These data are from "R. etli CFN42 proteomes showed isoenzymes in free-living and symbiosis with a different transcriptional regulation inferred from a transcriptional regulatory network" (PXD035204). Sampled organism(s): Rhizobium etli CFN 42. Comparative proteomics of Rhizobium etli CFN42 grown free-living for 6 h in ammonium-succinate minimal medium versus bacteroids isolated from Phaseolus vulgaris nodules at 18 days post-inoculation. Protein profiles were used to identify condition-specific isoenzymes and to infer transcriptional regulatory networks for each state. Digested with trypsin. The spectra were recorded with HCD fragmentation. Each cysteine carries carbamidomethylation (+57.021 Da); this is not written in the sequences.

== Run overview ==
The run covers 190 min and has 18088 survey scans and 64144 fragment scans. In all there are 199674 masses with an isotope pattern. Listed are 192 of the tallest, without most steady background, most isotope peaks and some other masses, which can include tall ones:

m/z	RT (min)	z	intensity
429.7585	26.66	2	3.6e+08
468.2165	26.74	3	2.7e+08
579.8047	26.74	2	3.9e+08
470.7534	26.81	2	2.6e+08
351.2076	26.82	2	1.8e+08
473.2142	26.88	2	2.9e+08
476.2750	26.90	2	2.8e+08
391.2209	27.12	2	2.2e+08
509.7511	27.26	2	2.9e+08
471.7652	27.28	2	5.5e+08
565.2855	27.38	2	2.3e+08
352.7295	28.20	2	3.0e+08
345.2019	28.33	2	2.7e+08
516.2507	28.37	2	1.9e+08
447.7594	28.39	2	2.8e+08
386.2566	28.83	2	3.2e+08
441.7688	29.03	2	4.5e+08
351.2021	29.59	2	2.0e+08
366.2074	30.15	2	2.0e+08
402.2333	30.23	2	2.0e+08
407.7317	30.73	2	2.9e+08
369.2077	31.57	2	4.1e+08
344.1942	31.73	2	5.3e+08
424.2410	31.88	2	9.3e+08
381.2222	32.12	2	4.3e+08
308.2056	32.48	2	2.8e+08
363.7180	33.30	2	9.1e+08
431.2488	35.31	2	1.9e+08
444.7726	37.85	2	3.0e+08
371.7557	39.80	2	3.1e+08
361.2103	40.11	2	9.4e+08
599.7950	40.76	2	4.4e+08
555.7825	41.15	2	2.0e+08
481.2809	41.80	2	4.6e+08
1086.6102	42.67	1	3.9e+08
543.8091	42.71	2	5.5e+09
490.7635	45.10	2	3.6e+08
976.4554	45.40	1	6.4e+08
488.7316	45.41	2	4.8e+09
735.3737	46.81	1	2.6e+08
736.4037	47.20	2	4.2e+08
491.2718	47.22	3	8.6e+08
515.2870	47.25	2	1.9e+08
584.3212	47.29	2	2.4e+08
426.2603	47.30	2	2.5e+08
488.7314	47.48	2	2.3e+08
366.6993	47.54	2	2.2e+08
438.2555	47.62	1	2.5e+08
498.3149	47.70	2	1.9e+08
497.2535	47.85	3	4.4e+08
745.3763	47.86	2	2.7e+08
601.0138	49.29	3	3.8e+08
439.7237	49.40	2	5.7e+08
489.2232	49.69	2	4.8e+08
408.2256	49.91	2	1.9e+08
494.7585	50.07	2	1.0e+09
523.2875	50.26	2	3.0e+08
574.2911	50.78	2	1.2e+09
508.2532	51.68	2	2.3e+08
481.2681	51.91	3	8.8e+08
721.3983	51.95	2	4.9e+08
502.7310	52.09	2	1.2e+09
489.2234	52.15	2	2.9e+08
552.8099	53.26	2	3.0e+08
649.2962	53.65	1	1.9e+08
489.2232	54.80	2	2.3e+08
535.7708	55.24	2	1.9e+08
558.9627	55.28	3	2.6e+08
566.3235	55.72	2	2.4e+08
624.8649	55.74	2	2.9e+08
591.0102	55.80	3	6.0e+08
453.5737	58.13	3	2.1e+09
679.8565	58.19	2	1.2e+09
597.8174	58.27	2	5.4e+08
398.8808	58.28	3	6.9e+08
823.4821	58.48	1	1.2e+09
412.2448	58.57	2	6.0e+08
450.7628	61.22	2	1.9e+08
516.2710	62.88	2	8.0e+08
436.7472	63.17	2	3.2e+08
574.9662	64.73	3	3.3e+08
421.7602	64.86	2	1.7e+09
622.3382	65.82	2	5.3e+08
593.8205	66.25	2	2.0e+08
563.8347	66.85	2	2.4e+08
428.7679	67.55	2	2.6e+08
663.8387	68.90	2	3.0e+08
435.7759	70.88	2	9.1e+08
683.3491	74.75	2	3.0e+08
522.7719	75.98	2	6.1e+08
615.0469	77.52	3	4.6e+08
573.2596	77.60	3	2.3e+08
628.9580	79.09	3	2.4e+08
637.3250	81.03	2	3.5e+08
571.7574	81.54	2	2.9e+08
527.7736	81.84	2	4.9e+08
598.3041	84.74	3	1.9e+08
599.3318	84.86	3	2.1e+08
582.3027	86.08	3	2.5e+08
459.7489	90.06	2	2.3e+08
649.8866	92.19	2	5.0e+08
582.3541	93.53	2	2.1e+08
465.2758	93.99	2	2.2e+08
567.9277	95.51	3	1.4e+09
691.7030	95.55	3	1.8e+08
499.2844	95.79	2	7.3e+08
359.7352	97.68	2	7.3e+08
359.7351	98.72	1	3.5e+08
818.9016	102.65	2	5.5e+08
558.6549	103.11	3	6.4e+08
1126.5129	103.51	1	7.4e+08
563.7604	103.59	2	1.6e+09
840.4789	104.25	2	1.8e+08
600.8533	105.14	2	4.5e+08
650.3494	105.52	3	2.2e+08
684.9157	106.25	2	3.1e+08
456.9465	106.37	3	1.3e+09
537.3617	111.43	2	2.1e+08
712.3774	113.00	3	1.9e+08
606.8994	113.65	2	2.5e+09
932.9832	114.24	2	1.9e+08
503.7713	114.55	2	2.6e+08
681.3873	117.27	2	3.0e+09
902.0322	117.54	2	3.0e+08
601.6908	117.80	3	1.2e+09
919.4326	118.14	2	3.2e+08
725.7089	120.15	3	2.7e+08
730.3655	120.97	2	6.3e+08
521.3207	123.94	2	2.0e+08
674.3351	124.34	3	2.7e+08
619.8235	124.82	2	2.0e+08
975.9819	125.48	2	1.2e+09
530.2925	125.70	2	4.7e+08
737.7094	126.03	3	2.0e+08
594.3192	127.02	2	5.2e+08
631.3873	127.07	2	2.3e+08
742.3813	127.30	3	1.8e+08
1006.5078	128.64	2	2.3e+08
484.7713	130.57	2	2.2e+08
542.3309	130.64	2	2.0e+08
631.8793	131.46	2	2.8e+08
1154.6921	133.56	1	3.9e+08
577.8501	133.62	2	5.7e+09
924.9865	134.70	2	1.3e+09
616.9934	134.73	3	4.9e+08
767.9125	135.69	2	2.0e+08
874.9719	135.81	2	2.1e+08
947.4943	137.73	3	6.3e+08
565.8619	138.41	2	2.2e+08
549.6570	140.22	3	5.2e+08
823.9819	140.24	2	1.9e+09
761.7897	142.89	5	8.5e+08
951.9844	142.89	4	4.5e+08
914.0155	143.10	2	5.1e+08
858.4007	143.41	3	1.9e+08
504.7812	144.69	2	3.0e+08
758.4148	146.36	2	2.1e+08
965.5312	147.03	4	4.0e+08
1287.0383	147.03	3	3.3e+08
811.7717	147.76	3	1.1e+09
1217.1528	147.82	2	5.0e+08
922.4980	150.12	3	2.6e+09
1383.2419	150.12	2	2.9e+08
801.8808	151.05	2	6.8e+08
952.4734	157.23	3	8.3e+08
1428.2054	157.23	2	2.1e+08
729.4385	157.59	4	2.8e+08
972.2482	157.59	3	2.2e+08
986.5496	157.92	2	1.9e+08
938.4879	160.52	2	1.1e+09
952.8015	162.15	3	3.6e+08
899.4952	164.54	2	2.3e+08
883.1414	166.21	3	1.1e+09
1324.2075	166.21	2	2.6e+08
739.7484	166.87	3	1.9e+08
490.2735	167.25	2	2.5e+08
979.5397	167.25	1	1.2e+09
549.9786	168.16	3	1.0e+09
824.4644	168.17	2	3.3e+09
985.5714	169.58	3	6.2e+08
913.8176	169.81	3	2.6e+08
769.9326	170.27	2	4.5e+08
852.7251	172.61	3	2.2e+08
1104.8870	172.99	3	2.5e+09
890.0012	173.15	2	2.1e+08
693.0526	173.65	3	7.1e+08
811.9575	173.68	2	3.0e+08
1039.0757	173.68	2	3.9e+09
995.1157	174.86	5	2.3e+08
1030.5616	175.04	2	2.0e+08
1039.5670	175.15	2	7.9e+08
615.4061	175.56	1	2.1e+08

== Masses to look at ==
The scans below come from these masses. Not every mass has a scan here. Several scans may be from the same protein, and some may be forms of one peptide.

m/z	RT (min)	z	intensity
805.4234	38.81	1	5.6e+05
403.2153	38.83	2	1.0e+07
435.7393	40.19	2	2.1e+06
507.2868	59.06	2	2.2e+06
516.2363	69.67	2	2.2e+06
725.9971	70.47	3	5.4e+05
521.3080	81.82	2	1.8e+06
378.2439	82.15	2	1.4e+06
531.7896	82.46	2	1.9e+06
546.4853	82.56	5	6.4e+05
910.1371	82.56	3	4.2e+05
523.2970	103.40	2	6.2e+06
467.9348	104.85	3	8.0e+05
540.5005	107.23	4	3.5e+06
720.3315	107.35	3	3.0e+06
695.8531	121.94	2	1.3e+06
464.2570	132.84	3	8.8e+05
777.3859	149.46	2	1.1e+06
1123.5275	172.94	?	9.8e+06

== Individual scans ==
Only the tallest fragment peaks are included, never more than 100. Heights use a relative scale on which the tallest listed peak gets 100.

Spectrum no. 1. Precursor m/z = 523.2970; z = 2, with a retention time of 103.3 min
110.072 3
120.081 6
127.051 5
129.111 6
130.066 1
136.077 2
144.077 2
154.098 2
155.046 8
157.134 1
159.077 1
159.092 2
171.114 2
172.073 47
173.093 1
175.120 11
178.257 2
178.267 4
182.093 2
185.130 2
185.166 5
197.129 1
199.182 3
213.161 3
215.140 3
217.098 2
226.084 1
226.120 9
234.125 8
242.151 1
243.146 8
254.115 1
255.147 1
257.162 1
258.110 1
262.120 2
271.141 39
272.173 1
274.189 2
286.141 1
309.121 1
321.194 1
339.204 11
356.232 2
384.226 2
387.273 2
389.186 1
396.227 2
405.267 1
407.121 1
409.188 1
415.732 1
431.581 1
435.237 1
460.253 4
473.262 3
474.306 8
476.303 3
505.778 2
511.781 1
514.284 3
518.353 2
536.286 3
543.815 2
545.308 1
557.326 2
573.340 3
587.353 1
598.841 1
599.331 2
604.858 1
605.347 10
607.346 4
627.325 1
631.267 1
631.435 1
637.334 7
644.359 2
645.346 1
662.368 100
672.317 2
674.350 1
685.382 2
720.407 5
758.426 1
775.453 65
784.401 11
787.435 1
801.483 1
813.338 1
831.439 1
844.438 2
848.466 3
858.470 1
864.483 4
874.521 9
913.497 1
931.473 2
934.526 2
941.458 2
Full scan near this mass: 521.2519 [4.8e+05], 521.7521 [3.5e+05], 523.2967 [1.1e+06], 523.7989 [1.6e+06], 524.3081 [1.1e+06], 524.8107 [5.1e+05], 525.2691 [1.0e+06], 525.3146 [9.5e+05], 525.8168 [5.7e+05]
Possible sequences:
1. GNVIGMSLVR | very high, 99%
Source protein: Alpha-mannosidase protein (RHE_PF00487, Q2JYF9)
Marked peaks:
a2: 144.08
b2-NH3: 155.05
internal-IG: 171.11
b2: 172.07
y1: 175.12
internal-VI-CO: 185.17
internal-VI: 213.16
a3: 243.15
b3-NH3: 254.12
y2-NH3: 257.16
b3: 271.14
y2: 274.19
a4: 356.23
b4: 384.23
y3: 387.27
internal-IGMS: 389.19
y4: 474.31
y5: 605.35
y6-H2O: 644.36
y6-NH3: 645.35
y6: 662.37
y7-NH3: 758.43
y7: 775.45
y8: 874.52

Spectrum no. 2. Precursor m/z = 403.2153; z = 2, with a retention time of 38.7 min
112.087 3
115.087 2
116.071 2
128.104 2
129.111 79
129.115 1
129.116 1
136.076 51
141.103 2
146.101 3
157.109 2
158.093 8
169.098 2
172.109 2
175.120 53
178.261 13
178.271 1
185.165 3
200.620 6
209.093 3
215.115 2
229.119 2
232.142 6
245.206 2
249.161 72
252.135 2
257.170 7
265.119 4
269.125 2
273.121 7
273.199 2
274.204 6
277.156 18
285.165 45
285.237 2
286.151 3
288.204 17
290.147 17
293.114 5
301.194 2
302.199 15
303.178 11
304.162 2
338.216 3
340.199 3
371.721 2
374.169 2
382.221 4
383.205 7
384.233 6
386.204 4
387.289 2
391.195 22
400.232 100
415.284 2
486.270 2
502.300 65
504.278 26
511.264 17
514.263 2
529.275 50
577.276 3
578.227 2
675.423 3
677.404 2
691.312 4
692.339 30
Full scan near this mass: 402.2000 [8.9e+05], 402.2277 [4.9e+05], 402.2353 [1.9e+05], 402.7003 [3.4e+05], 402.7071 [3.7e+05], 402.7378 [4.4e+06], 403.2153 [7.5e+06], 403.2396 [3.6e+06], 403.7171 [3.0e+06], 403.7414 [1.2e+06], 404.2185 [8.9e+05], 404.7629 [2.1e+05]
Possible sequences:
1. LYEPAGR | very high, 99%
Source protein: Alpha-mannosidase protein (RHE_PF00487, Q2JYF9)
Marked peaks:
imm. R-NH3: 112.09
imm. R: 129.12
imm. Y: 136.08
internal-PA-CO: 141.10
y1-H2O: 157.11
y1-NH3: 158.09
internal-PA: 169.10
y1: 175.12
y4++: 200.62
y2-NH3: 215.12
y2: 232.14
a2: 249.16
internal-YE-CO: 265.12
b2: 277.16
y3-NH3: 286.15
internal-YE: 293.11
y3: 303.18
y4-H2O: 382.22
y4-NH3: 383.21
y4: 400.23
y5-H2O: 511.26
y5: 529.28
y6: 692.34

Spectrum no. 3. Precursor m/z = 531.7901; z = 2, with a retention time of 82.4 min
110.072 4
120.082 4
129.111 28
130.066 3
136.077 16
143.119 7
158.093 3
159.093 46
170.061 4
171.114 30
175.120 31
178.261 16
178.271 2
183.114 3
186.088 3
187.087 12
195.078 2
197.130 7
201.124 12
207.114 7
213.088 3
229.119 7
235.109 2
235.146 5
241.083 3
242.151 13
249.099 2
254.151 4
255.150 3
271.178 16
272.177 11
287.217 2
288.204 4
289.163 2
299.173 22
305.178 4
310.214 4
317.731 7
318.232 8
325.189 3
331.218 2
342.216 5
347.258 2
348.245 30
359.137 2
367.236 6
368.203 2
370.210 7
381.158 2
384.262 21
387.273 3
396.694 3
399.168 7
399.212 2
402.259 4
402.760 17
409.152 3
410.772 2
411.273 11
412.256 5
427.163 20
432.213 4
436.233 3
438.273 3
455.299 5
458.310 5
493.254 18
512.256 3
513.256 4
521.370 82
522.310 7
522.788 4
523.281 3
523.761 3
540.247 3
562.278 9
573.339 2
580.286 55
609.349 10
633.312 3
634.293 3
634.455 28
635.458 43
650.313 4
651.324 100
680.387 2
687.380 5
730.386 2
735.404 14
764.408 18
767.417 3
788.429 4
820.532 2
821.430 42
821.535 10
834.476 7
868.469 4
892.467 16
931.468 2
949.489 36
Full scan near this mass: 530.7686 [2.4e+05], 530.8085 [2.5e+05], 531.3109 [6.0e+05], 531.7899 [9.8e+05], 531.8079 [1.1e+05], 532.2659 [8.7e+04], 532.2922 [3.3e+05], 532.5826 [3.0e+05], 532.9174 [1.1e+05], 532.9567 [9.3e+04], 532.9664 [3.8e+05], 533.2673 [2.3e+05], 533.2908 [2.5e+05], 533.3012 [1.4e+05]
Possible sequences:
1. LGAGLASGFNR | very high, 99%
Source protein: Efflux pump membrane transporter (mexF2, Q2K4W2)
Marked peaks:
imm. F: 120.08
a2: 143.12
y1-NH3: 158.09
b2: 171.11
y1: 175.12
internal-GAG: 186.09
b3: 242.15
a4: 271.18
y2: 289.16
b4: 299.17
a5: 384.26
b5: 412.26
y3: 436.23
y4: 493.25
p-H2O++: 522.79
p-NH3++: 523.28
y5-H2O: 562.28
y5: 580.29
y6-H2O: 633.31
y6-NH3: 634.29
y6: 651.32
y7: 764.41
y8: 821.43
y9: 892.47
y10: 949.49

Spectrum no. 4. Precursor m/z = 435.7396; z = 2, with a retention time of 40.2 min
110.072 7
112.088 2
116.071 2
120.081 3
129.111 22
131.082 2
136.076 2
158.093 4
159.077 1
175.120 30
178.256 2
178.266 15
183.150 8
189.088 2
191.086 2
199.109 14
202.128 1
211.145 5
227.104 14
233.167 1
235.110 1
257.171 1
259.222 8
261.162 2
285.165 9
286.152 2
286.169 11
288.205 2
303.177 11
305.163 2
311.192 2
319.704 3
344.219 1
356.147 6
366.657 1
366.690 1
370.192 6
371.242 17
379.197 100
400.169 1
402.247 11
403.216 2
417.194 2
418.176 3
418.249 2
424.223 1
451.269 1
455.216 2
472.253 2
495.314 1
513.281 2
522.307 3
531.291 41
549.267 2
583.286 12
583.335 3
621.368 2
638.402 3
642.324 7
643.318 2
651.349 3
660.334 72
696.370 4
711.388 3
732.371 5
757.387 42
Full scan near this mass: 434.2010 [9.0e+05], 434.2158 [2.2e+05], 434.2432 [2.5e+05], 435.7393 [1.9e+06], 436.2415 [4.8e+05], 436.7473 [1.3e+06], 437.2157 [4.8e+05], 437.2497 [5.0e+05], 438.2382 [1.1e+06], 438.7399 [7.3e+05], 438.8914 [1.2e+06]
Possible sequences:
1. LPEEVQR | very high, 99%
Source protein: Efflux pump membrane transporter (mexF2, Q2K4W2)
Marked peaks:
imm. R-NH3: 112.09
y1-NH3: 158.09
y1: 175.12
a2: 183.15
internal-PE-CO: 199.11
b2: 211.15
internal-PE: 227.10
y2-NH3: 286.15
y2: 303.18
internal-PEE: 356.15
y6-H2O++: 370.19
y6++: 379.20
y3: 402.25
internal-PEEV: 455.22
y4-H2O: 513.28
y4: 531.29
y5-H2O: 642.32
y5: 660.33
y6: 757.39

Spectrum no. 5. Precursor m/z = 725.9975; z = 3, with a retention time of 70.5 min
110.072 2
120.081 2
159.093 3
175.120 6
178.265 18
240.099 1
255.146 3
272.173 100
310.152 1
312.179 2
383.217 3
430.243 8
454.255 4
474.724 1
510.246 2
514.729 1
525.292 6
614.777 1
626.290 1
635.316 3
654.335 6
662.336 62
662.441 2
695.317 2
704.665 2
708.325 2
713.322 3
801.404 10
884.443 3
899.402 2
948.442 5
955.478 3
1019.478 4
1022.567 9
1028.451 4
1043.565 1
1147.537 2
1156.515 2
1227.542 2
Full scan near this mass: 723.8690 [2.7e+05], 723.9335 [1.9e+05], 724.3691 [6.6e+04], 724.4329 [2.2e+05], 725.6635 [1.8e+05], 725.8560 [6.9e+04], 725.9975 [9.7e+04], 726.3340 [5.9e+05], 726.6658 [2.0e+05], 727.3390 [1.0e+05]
Possible sequences:
1. ATHTNTSWEQAM(ox)FEAAAHR isolated at M+1 | very high, 99%
Source protein: Alpha-mannosidase protein (RHE_PF00487, Q2JYF9)
Marked peaks:
imm. H: 110.07
imm. F: 120.08
imm. W: 159.09
y1: 175.12
b3: 310.15
y2: 312.18
y3: 383.22
y4: 454.26
y8++: 474.72
y9++: 510.25
b9++: 514.73
y5: 525.29
b6: 626.29
y6: 654.34
b7-H2O: 695.32
b7: 713.32
y7: 801.40
y8-CH4SO: 884.44
b8: 899.40
y8: 948.44
y9-CH4SO: 955.48
y9: 1019.48
b9: 1028.45
y10: 1147.54
b10: 1156.52
b11: 1227.54

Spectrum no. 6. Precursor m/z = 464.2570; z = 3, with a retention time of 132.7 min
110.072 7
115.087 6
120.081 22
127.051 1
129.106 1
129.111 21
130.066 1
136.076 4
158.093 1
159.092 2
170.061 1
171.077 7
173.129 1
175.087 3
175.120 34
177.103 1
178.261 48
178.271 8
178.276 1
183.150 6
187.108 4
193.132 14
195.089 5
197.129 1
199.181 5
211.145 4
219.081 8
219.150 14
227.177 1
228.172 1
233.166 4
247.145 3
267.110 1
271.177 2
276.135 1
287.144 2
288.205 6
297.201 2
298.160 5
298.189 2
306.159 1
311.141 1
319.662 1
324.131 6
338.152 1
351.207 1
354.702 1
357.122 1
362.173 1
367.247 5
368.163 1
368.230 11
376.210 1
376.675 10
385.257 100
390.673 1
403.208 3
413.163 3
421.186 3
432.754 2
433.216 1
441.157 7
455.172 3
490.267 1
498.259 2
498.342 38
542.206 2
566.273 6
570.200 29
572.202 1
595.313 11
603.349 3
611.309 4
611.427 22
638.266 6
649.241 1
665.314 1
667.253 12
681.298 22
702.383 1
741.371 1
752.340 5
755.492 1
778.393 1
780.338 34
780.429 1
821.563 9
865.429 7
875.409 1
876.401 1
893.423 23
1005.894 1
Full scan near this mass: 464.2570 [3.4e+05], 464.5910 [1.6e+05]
Possible sequences:
1. DMGHEPLLLPLR | very high, 99%
Source protein: Uroporphyrinogen-III synthase (hemD, Q2K3D5)
Marked peaks:
imm. H: 110.07
y1-NH3: 158.09
y1: 175.12
internal-PL-CO: 183.15
y3++: 193.13
internal-GH: 195.09
internal-LL-CO: 199.18
internal-PL: 211.15
a2: 219.08
internal-LL: 227.18
internal-HE: 267.11
y2-NH3: 271.18
y2: 288.21
internal-GHE: 324.13
y3-H2O: 367.25
y3-NH3: 368.23
y3: 385.26
b7++: 390.67
a4: 413.16
internal-GHEP: 421.19
b4: 441.16
internal-MGHE: 455.17
y4: 498.34
a5: 542.21
b5: 570.20
y5: 611.43
b6-H2O: 649.24
b6: 667.25
a7: 752.34
b7: 780.34
y7: 821.56
a8: 865.43
b8-H2O: 875.41
b8: 893.42

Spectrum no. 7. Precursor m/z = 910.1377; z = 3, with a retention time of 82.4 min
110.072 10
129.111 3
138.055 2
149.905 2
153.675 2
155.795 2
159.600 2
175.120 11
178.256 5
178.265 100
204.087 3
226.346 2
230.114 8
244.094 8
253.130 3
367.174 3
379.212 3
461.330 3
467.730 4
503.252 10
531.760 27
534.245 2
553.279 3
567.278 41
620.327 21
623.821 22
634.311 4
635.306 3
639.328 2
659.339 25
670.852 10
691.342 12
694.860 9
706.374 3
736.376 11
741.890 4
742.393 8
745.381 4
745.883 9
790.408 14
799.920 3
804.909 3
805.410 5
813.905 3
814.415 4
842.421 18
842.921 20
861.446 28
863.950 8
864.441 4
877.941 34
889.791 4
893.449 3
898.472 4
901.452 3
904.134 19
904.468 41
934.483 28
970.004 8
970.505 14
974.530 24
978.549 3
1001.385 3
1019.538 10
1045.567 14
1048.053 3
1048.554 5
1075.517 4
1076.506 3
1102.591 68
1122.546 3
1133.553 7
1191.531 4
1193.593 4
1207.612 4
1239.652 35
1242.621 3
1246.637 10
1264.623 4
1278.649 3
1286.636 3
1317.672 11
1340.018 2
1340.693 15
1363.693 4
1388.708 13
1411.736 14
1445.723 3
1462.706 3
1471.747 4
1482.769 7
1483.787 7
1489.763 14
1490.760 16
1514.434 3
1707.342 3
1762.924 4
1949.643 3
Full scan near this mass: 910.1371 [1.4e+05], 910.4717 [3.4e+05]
Possible sequences:
1. RPQHDSAAAAGALAATHGAIAVTSGEAAR | very high, 99%
Source protein: Uroporphyrinogen-III synthase (hemD, Q2K3D5)
Marked peaks:
imm. H: 110.07
y1: 175.12
internal-SAA: 230.11
internal-ATHG: 367.17
internal-HGAI: 379.21
b9++: 467.73
b11++: 531.76
b12++: 567.28
y13++: 620.33
b13++: 623.82
b5: 634.31
b14++: 659.34
y14++: 670.85
y7: 691.34
b15++: 694.86
y15++: 706.37
b16-H2O++: 736.38
y16++: 741.89
b16++: 745.38
y8: 790.41
b17-H2O++: 804.91
b17-H2O++ isotope: 805.41
b17++: 813.91
b18++: 842.42
b18++ isotope: 842.92
y9: 861.45
b19++: 877.94
p-H2O+++: 904.13
p-NH3+++: 904.47
b20++: 934.48
b21++: 970.00
b21++ isotope: 970.51
y10: 974.53
b22++: 1019.54
y11: 1045.57
y24++: 1048.05
y24++ isotope: 1048.55
y12: 1102.59
b12: 1133.55
y13: 1239.65
b13: 1246.64
b14: 1317.67
y14: 1340.69
b15: 1388.71
y15: 1411.74
b16-H2O: 1471.75
y16: 1482.77
b16: 1489.76
b16 isotope: 1490.76

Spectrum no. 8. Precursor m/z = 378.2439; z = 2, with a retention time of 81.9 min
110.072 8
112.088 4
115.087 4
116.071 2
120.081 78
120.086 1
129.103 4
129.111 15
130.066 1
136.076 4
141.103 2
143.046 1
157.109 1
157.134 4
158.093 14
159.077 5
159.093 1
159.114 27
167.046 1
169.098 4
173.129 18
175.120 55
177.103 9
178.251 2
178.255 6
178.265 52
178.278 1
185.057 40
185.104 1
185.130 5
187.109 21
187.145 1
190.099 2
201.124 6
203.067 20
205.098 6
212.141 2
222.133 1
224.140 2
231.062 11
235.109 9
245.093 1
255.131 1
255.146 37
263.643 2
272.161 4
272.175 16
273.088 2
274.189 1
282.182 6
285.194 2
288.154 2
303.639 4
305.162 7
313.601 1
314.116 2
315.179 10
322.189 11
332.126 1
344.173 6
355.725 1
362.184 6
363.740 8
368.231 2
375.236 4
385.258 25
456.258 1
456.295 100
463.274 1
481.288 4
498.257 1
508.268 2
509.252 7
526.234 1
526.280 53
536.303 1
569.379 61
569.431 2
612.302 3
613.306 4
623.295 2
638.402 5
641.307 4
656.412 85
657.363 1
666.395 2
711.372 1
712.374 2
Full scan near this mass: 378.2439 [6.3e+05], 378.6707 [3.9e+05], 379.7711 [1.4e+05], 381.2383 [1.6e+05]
Possible sequences:
1. VSIALPR | very high, 99%
Source protein: Efflux pump membrane transporter (mexF2, Q2K4W2)
Marked peaks:
imm. R-NH3: 112.09
y1-H2O: 157.11
internal-IA-CO: 157.13
y1-NH3: 158.09
a2: 159.11
b2-H2O: 169.10
internal-SI-CO: 173.13
y1: 175.12
internal-IA: 185.13
b2: 187.11
internal-SI: 201.12
y2-NH3: 255.15
internal-SIA: 272.16
y2: 272.18
b3-H2O: 282.18
y5++: 285.19
y3-NH3: 368.23
y3: 385.26
y4: 456.30
y5: 569.38
y6-H2O: 638.40
y6: 656.41

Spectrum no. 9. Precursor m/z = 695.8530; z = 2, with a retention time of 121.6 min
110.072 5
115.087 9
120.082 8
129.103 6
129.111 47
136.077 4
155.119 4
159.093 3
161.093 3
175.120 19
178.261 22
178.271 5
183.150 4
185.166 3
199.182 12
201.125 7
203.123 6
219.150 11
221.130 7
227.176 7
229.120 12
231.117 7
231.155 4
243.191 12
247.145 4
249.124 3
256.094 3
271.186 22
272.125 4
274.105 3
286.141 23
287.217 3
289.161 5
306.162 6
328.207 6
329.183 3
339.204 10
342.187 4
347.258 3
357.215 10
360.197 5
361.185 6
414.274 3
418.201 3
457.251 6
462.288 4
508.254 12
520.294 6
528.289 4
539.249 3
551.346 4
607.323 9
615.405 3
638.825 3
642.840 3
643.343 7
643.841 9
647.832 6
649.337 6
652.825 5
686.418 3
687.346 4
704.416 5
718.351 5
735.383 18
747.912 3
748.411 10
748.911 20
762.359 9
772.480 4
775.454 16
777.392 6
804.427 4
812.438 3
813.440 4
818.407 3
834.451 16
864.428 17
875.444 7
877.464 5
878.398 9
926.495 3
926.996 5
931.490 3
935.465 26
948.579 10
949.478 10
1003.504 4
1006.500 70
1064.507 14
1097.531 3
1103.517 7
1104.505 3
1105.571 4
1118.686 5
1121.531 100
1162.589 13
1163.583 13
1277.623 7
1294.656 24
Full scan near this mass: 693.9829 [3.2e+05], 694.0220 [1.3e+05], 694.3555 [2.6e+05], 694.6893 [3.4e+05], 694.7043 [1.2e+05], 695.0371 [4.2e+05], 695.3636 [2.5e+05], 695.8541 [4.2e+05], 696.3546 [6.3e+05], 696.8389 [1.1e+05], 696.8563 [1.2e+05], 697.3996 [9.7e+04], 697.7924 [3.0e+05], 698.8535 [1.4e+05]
Possible sequences:
1. LDGVGDVQVFGER | very high, 99%
Source protein: Efflux pump membrane transporter (mexF2, Q2K4W2)
Marked peaks:
imm. F: 120.08
y1: 175.12
a2: 201.13
b2: 229.12
internal-DGV: 272.13
b3: 286.14
y3: 361.19
y4: 508.25
b6-H2O: 539.25
y5: 607.32
p-NH3++: 687.35
y6-NH3: 718.35
y6: 735.38
y7: 834.45
y8: 949.48
y9: 1006.50
y10: 1105.57
y11: 1162.59
y11 isotope: 1163.58
y12: 1277.62

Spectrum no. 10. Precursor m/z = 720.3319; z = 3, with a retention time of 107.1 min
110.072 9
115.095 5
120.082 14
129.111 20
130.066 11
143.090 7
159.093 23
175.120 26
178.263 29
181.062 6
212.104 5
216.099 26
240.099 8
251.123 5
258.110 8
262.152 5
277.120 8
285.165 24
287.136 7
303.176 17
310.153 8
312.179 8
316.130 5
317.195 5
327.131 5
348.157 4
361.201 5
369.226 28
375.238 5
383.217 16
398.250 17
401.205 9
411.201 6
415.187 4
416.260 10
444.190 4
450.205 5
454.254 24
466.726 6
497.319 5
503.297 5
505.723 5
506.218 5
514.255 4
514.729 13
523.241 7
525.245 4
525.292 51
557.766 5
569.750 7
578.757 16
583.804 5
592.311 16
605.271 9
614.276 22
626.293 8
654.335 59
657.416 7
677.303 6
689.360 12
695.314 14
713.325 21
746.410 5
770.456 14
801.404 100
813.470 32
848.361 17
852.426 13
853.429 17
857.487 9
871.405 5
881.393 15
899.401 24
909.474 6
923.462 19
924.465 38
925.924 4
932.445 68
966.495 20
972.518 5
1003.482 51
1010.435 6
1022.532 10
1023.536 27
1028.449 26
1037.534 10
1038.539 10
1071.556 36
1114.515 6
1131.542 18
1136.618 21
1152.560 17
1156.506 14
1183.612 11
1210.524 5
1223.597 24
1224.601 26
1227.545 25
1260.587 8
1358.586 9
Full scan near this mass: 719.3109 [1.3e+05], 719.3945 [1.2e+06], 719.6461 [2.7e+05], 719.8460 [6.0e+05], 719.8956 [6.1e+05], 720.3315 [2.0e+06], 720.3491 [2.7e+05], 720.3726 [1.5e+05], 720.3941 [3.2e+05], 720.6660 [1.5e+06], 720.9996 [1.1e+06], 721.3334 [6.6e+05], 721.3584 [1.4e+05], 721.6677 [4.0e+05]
Possible sequences:
1. ATHTNTSWEQAMFEAAAHR | very high, 99%
Source protein: Alpha-mannosidase protein (RHE_PF00487, Q2JYF9)
Marked peaks:
imm. H: 110.07
imm. F: 120.08
imm. W: 159.09
y1: 175.12
internal-TN: 216.10
internal-EQ-H2O: 240.10
internal-EQ: 258.11
internal-FE: 277.12
b3: 310.15
y2: 312.18
internal-WE: 316.13
b7-H2O++: 348.16
y3: 383.22
y7++: 401.21
b4: 411.20
internal-WEQ: 444.19
b8++: 450.21
y4: 454.25
y8++: 466.73
b9-H2O++: 505.72
b9-NH3++: 506.22
b9++: 514.73
b5: 525.25
y5: 525.29
y10-NH3++: 557.77
b10-H2O++: 569.75
b10++: 578.76
b11-H2O++: 605.27
b11++: 614.28
b6: 626.29
y6: 654.34
b7-H2O: 695.31
b7: 713.33
y7: 801.40
a8: 871.41
b8-H2O: 881.39
b8: 899.40
y8: 932.45
y9: 1003.48
b9-H2O: 1010.44
b9: 1028.45
y10-NH3: 1114.52
y10: 1131.54
b10: 1156.51
b11-NH3: 1210.52
b11: 1227.55
y11: 1260.59
b12: 1358.59

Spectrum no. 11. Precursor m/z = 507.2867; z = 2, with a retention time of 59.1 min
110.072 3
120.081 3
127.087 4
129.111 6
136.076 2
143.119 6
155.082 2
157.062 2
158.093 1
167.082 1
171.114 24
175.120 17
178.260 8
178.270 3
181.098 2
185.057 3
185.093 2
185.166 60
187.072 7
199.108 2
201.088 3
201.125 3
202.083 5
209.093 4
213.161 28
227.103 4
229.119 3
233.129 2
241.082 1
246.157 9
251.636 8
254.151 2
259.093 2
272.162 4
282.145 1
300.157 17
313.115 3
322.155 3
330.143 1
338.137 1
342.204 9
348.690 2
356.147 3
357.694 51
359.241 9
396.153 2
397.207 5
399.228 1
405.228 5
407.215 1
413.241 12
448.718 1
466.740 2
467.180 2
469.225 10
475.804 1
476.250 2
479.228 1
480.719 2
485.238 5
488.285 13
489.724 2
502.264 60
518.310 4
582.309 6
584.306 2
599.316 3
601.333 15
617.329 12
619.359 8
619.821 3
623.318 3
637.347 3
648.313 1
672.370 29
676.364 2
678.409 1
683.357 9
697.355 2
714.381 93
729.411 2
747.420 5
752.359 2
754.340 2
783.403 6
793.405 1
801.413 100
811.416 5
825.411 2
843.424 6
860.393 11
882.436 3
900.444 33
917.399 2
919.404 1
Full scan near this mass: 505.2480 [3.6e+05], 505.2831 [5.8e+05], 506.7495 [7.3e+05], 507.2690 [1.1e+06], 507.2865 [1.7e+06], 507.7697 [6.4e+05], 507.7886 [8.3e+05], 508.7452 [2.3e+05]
Possible sequences:
1. LVEAVPTER | very high, 99%
Source protein: Efflux pump membrane transporter (mexF2, Q2K4W2)
Marked peaks:
y1-NH3: 158.09
y1: 175.12
internal-PT-H2O: 181.10
a2: 185.17
internal-PT: 199.11
internal-EA: 201.09
internal-VE-CO: 201.13
b2: 213.16
internal-VE: 229.12
y4++: 251.64
b3: 342.20
internal-VEAV: 399.23
b4: 413.24
y4-NH3: 485.24
y4: 502.26
y5-NH3: 584.31
y5: 601.33
y6: 672.37
y7-H2O: 783.40
y7: 801.41
Likely also present: LGEPEEIAR (2+, m/z 507.27): b2 171.11, y2 246.16, b3 300.16, y3 359.24, b4 397.21, y4 488.29, y5 617.33, y6 714.38, y7 843.42, y8 900.44

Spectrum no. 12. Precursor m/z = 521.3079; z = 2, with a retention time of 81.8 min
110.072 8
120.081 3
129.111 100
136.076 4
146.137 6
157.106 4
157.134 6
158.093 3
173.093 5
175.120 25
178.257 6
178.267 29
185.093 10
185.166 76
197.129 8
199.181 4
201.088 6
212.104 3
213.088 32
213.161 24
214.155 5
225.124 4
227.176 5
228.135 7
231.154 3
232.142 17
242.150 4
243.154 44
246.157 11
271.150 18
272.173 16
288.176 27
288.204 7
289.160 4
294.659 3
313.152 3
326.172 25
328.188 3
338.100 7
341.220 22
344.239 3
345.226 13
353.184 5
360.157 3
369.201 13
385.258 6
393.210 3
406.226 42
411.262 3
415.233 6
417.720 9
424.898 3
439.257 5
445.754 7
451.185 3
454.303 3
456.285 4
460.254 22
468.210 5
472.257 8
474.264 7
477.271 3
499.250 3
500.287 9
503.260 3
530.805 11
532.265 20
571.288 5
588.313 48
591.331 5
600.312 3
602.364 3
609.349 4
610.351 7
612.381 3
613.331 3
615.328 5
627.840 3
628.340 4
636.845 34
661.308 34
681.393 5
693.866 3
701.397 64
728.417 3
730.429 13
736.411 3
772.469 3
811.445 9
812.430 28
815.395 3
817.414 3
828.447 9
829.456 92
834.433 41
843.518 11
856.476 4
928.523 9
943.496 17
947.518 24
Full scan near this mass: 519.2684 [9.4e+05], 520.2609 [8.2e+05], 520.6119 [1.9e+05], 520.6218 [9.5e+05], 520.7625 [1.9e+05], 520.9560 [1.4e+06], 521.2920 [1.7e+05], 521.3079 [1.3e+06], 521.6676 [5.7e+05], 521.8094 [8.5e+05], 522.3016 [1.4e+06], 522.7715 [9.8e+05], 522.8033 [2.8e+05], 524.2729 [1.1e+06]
Possible sequences:
1. LVQLQDVAR | very high, 99%
Source protein: Efflux pump membrane transporter (mexF2, Q2K4W2)
Marked peaks:
y1-NH3: 158.09
y1: 175.12
a2: 185.17
b2: 213.16
y2: 246.16
y5++: 294.66
b3: 341.22
y3: 345.23
y7-H2O++: 406.23
y7++: 415.23
b4: 454.30
y4: 460.25
y5-NH3: 571.29
y5: 588.31
y6: 701.40
y7-H2O: 811.45
y7-NH3: 812.43
y7: 829.46
y8: 928.52

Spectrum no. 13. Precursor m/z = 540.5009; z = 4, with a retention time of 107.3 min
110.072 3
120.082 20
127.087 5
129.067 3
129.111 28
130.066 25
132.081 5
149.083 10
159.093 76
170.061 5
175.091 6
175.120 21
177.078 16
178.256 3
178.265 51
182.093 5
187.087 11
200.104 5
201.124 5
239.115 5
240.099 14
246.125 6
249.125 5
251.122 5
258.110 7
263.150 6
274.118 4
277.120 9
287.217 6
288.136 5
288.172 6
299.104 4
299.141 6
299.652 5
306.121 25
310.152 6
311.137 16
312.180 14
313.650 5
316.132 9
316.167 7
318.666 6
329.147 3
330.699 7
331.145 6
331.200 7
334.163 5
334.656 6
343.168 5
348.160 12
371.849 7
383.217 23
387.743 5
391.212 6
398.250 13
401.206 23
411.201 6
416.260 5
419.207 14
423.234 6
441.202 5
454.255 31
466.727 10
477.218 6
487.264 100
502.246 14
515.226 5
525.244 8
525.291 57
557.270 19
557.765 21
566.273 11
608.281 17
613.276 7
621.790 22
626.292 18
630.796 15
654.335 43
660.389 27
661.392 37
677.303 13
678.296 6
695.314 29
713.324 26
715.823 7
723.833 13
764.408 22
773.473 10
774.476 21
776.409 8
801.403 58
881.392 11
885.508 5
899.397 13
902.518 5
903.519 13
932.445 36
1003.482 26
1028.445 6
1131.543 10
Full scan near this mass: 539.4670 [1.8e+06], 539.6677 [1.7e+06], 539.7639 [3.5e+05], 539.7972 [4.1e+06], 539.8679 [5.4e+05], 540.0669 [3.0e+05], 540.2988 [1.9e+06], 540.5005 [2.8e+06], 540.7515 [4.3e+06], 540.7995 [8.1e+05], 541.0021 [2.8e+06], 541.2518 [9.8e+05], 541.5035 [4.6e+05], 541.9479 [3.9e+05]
The same neutral mass as scan 10, in a different charge state and at about the same time. The peaks in common include that scan's y5, y6, y7, y7++, y8, y8++, y9 and y10.
Possible sequences:
1. ATHTNTSWEQAMFEAAAHR | very high, 99%
Source protein: Alpha-mannosidase protein (RHE_PF00487, Q2JYF9)
Marked peaks:
imm. H: 110.07
imm. F: 120.08
imm. W: 159.09
y1: 175.12
internal-QA: 200.10
internal-TH: 239.12
internal-EQ-H2O: 240.10
internal-SW-CO: 246.13
internal-FE-CO: 249.13
internal-EQ: 258.11
y5++: 263.15
internal-SW: 274.12
internal-FE: 277.12
internal-WE-CO: 288.14
b3: 310.15
internal-EQA-H2O: 311.14
y2: 312.18
b6++: 313.65
internal-WE: 316.13
y6-H2O++: 318.67
internal-EQA: 329.15
internal-QAM: 331.15
b7-H2O++: 348.16
y3: 383.22
y7++: 401.21
b4: 411.20
b8-H2O++: 441.20
y4: 454.26
y8++: 466.73
y9++: 502.25
internal-WEQA: 515.23
b5: 525.24
y5: 525.29
y10-H2O++: 557.27
y10-NH3++: 557.77
y10++: 566.27
b6-H2O: 608.28
y11-H2O++: 621.79
b6: 626.29
y11++: 630.80
y6: 654.34
b7-H2O: 695.31
b7: 713.32
y12++: 723.83
y7: 801.40
b8-H2O: 881.39
b8: 899.40
y8: 932.45
y9: 1003.48
b9: 1028.45
y10: 1131.54

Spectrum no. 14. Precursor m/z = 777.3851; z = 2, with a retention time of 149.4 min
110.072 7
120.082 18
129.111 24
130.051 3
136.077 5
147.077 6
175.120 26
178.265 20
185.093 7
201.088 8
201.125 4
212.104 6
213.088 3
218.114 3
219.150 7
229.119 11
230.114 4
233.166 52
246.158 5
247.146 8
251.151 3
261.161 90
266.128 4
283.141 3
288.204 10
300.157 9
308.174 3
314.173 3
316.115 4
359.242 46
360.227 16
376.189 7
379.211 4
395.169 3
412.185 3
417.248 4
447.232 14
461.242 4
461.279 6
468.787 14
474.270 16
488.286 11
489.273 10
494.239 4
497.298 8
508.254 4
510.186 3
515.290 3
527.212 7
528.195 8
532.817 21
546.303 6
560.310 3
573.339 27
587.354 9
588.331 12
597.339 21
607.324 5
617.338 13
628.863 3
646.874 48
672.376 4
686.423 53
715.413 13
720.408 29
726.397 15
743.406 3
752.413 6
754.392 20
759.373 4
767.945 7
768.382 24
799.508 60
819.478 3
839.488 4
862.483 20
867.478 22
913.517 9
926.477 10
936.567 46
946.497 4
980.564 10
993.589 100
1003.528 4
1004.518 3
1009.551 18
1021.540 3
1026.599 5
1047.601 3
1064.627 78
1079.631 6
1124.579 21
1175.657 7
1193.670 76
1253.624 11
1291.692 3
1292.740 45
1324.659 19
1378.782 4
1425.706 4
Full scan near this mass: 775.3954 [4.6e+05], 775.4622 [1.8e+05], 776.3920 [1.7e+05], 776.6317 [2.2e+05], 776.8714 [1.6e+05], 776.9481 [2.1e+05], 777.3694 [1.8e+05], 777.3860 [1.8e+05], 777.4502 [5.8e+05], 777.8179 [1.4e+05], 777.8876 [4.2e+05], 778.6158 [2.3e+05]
Possible sequences:
1. QTAEDFFQVAELR | very high, 99%
Source protein: Uroporphyrinogen-III synthase (hemD, Q2K3D5)
Marked peaks:
imm. F: 120.08
y1: 175.12
b2-H2O: 212.10
b2-NH3: 213.09
b2: 230.11
b3-H2O: 283.14
y2: 288.20
b4-H2O: 412.19
y3: 417.25
y4: 488.29
b5-H2O: 527.21
b5-NH3: 528.20
y5: 587.35
y6: 715.41
p-H2O++: 768.38
y7: 862.48
y8: 1009.55
y9: 1124.58
y10: 1253.62
y11: 1324.66
y12: 1425.71
Likely also present: LFVEAGHLIVDLAR (2+, m/z 776.95): y2 246.16, b2 261.16, y3 359.24, b3 360.23, y4 474.27, b4 489.27, b5 560.31, y5 573.34, y6 686.42, b7 754.39, y7 799.51, b8 867.48, y8 936.57, b9 980.56, y9 993.59, y10 1064.63, b10 1079.63, y11 1193.67, y12 1292.74, b13 1378.78

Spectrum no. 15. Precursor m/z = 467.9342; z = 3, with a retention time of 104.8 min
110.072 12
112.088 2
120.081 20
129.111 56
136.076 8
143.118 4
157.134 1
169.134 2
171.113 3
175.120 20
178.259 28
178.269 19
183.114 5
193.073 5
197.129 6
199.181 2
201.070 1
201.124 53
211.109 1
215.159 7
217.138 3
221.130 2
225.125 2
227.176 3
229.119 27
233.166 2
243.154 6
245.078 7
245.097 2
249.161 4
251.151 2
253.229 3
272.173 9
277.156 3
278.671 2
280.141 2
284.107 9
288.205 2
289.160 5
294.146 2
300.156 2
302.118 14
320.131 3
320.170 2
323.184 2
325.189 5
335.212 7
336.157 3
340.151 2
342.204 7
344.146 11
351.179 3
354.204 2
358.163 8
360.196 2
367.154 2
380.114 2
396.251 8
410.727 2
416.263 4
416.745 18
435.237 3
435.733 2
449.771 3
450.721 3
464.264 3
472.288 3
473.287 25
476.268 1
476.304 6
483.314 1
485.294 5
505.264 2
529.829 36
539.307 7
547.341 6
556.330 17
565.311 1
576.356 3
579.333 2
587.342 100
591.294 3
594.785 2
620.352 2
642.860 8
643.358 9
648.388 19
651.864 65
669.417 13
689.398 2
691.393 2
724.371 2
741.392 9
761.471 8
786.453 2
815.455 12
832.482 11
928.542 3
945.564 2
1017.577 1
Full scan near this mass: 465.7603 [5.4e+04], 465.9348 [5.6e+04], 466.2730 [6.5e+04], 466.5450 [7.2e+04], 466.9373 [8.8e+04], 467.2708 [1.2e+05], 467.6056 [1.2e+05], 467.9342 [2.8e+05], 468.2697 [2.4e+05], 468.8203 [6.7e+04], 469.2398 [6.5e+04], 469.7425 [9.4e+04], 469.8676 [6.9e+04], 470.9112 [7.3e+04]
Possible sequences:
1. VEDLLYLAGRPR | very high, 99%
Source protein: Uroporphyrinogen-III synthase (hemD, Q2K3D5)
Marked peaks:
imm. R-NH3: 112.09
imm. Y: 136.08
y1: 175.12
internal-LL-CO: 199.18
a2: 201.12
b2-H2O: 211.11
internal-LL: 227.18
b2: 229.12
y4++: 243.15
internal-ED: 245.08
internal-LY-CO: 249.16
y2: 272.17
internal-LY: 277.16
y5++: 278.67
y6++: 335.21
internal-EDL-H2O: 340.15
internal-DLL: 342.20
b3: 344.15
internal-EDL: 358.16
y7++: 416.75
y8++: 473.29
y4: 485.29
internal-DLLY: 505.26
y9++: 529.83
y5-NH3: 539.31
y5: 556.33
y10++: 587.34
y11-H2O++: 642.86
y11-H2O++ isotope: 643.36
y11++: 651.86
y6: 669.42
y7-NH3: 815.46
y7: 832.48
y8-NH3: 928.54
y8: 945.56

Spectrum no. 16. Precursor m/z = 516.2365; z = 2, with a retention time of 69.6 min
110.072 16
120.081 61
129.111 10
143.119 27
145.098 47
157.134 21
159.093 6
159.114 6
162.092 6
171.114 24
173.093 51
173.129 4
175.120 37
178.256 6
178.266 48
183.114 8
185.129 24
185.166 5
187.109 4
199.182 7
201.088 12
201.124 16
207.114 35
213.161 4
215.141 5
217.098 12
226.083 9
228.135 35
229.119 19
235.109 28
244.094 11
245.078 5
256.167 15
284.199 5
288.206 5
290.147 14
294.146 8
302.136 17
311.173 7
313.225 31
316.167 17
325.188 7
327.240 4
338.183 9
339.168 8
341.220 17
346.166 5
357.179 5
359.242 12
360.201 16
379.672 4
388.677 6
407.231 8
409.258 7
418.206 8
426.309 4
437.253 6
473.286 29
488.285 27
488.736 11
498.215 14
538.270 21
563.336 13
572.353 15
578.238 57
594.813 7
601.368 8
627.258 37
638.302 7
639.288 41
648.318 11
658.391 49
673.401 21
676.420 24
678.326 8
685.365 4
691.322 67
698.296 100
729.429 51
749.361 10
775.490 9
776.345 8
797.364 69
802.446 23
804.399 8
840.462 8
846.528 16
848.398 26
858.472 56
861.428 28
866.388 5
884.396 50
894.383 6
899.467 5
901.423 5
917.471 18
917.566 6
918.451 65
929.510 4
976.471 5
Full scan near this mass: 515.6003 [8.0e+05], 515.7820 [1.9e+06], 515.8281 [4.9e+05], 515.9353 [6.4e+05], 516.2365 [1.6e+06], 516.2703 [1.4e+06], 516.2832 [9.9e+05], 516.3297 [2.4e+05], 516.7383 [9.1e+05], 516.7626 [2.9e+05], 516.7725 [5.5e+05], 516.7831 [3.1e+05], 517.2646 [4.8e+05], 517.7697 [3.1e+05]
Possible sequences:
1. FSVAECYR | very high, 99%
Source protein: Uroporphyrinogen-III synthase (hemD, Q2K3D5)
Marked peaks:
imm. F: 120.08
y1: 175.12
a2: 207.11
b2-H2O: 217.10
b2: 235.11
b3-H2O: 316.17
y2: 338.18
y3: 498.22
y4: 627.26
y5: 698.30
y6: 797.36
y7-H2O: 866.39
y7: 884.40
Likely also present: TAEAGIEALR (2+, m/z 515.78): b2 173.09, y2 288.21, b3 302.14, y3 359.24, y4 488.29, y5 601.37, y6 658.39, y7 729.43, y8 858.47, y9 929.51

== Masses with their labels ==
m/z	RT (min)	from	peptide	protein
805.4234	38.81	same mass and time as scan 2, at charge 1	LYEPAGR	Alpha-mannosidase protein (Q2JYF9)
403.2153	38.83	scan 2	LYEPAGR	Alpha-mannosidase protein (Q2JYF9)
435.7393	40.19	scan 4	LPEEVQR	mexF2
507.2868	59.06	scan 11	LVEAVPTER	mexF2
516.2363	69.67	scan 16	FSVAECYR	hemD
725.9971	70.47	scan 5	ATHTNTSWEQAM(ox)FEAAAHR isolated at M+1	Alpha-mannosidase protein (Q2JYF9)
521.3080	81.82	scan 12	LVQLQDVAR	mexF2
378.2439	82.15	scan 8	VSIALPR	mexF2
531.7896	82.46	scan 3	LGAGLASGFNR	mexF2
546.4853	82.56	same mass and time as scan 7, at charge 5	RPQHDSAAAAGALAATHGAIAVTSGEAAR	hemD
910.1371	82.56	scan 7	RPQHDSAAAAGALAATHGAIAVTSGEAAR	hemD
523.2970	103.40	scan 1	GNVIGMSLVR	Alpha-mannosidase protein (Q2JYF9)
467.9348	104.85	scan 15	VEDLLYLAGRPR	hemD
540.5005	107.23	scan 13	ATHTNTSWEQAMFEAAAHR	Alpha-mannosidase protein (Q2JYF9)
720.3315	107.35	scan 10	ATHTNTSWEQAMFEAAAHR	Alpha-mannosidase protein (Q2JYF9)
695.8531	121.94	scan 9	LDGVGDVQVFGER	mexF2
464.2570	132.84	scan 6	DMGHEPLLLPLR	hemD
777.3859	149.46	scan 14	QTAEDFFQVAELR	hemD
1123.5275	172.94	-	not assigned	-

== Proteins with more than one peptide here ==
- Scans 1, 2, 5, 10 and 13: 3 peptides of Alpha-mannosidase protein (RHE_PF00487, Q2JYF9). These scans cover residues 768-786, 811-820 and 904-910 of its 956 residues.
- Scans 3, 4, 8, 9, 11 and 12: 6 peptides of Efflux pump membrane transporter (mexF2, Q2K4W2). These scans cover residues 113-126, 171-183, 262-270, 515-525 and 1050-1058 of its 1061 residues.
- Scans 6, 7, 14, 15 and 16: 5 peptides of Uroporphyrinogen-III synthase (hemD, Q2K3D5). These scans cover residues 21-61, 116-127, 142-149 and 178-190 of its 235 residues.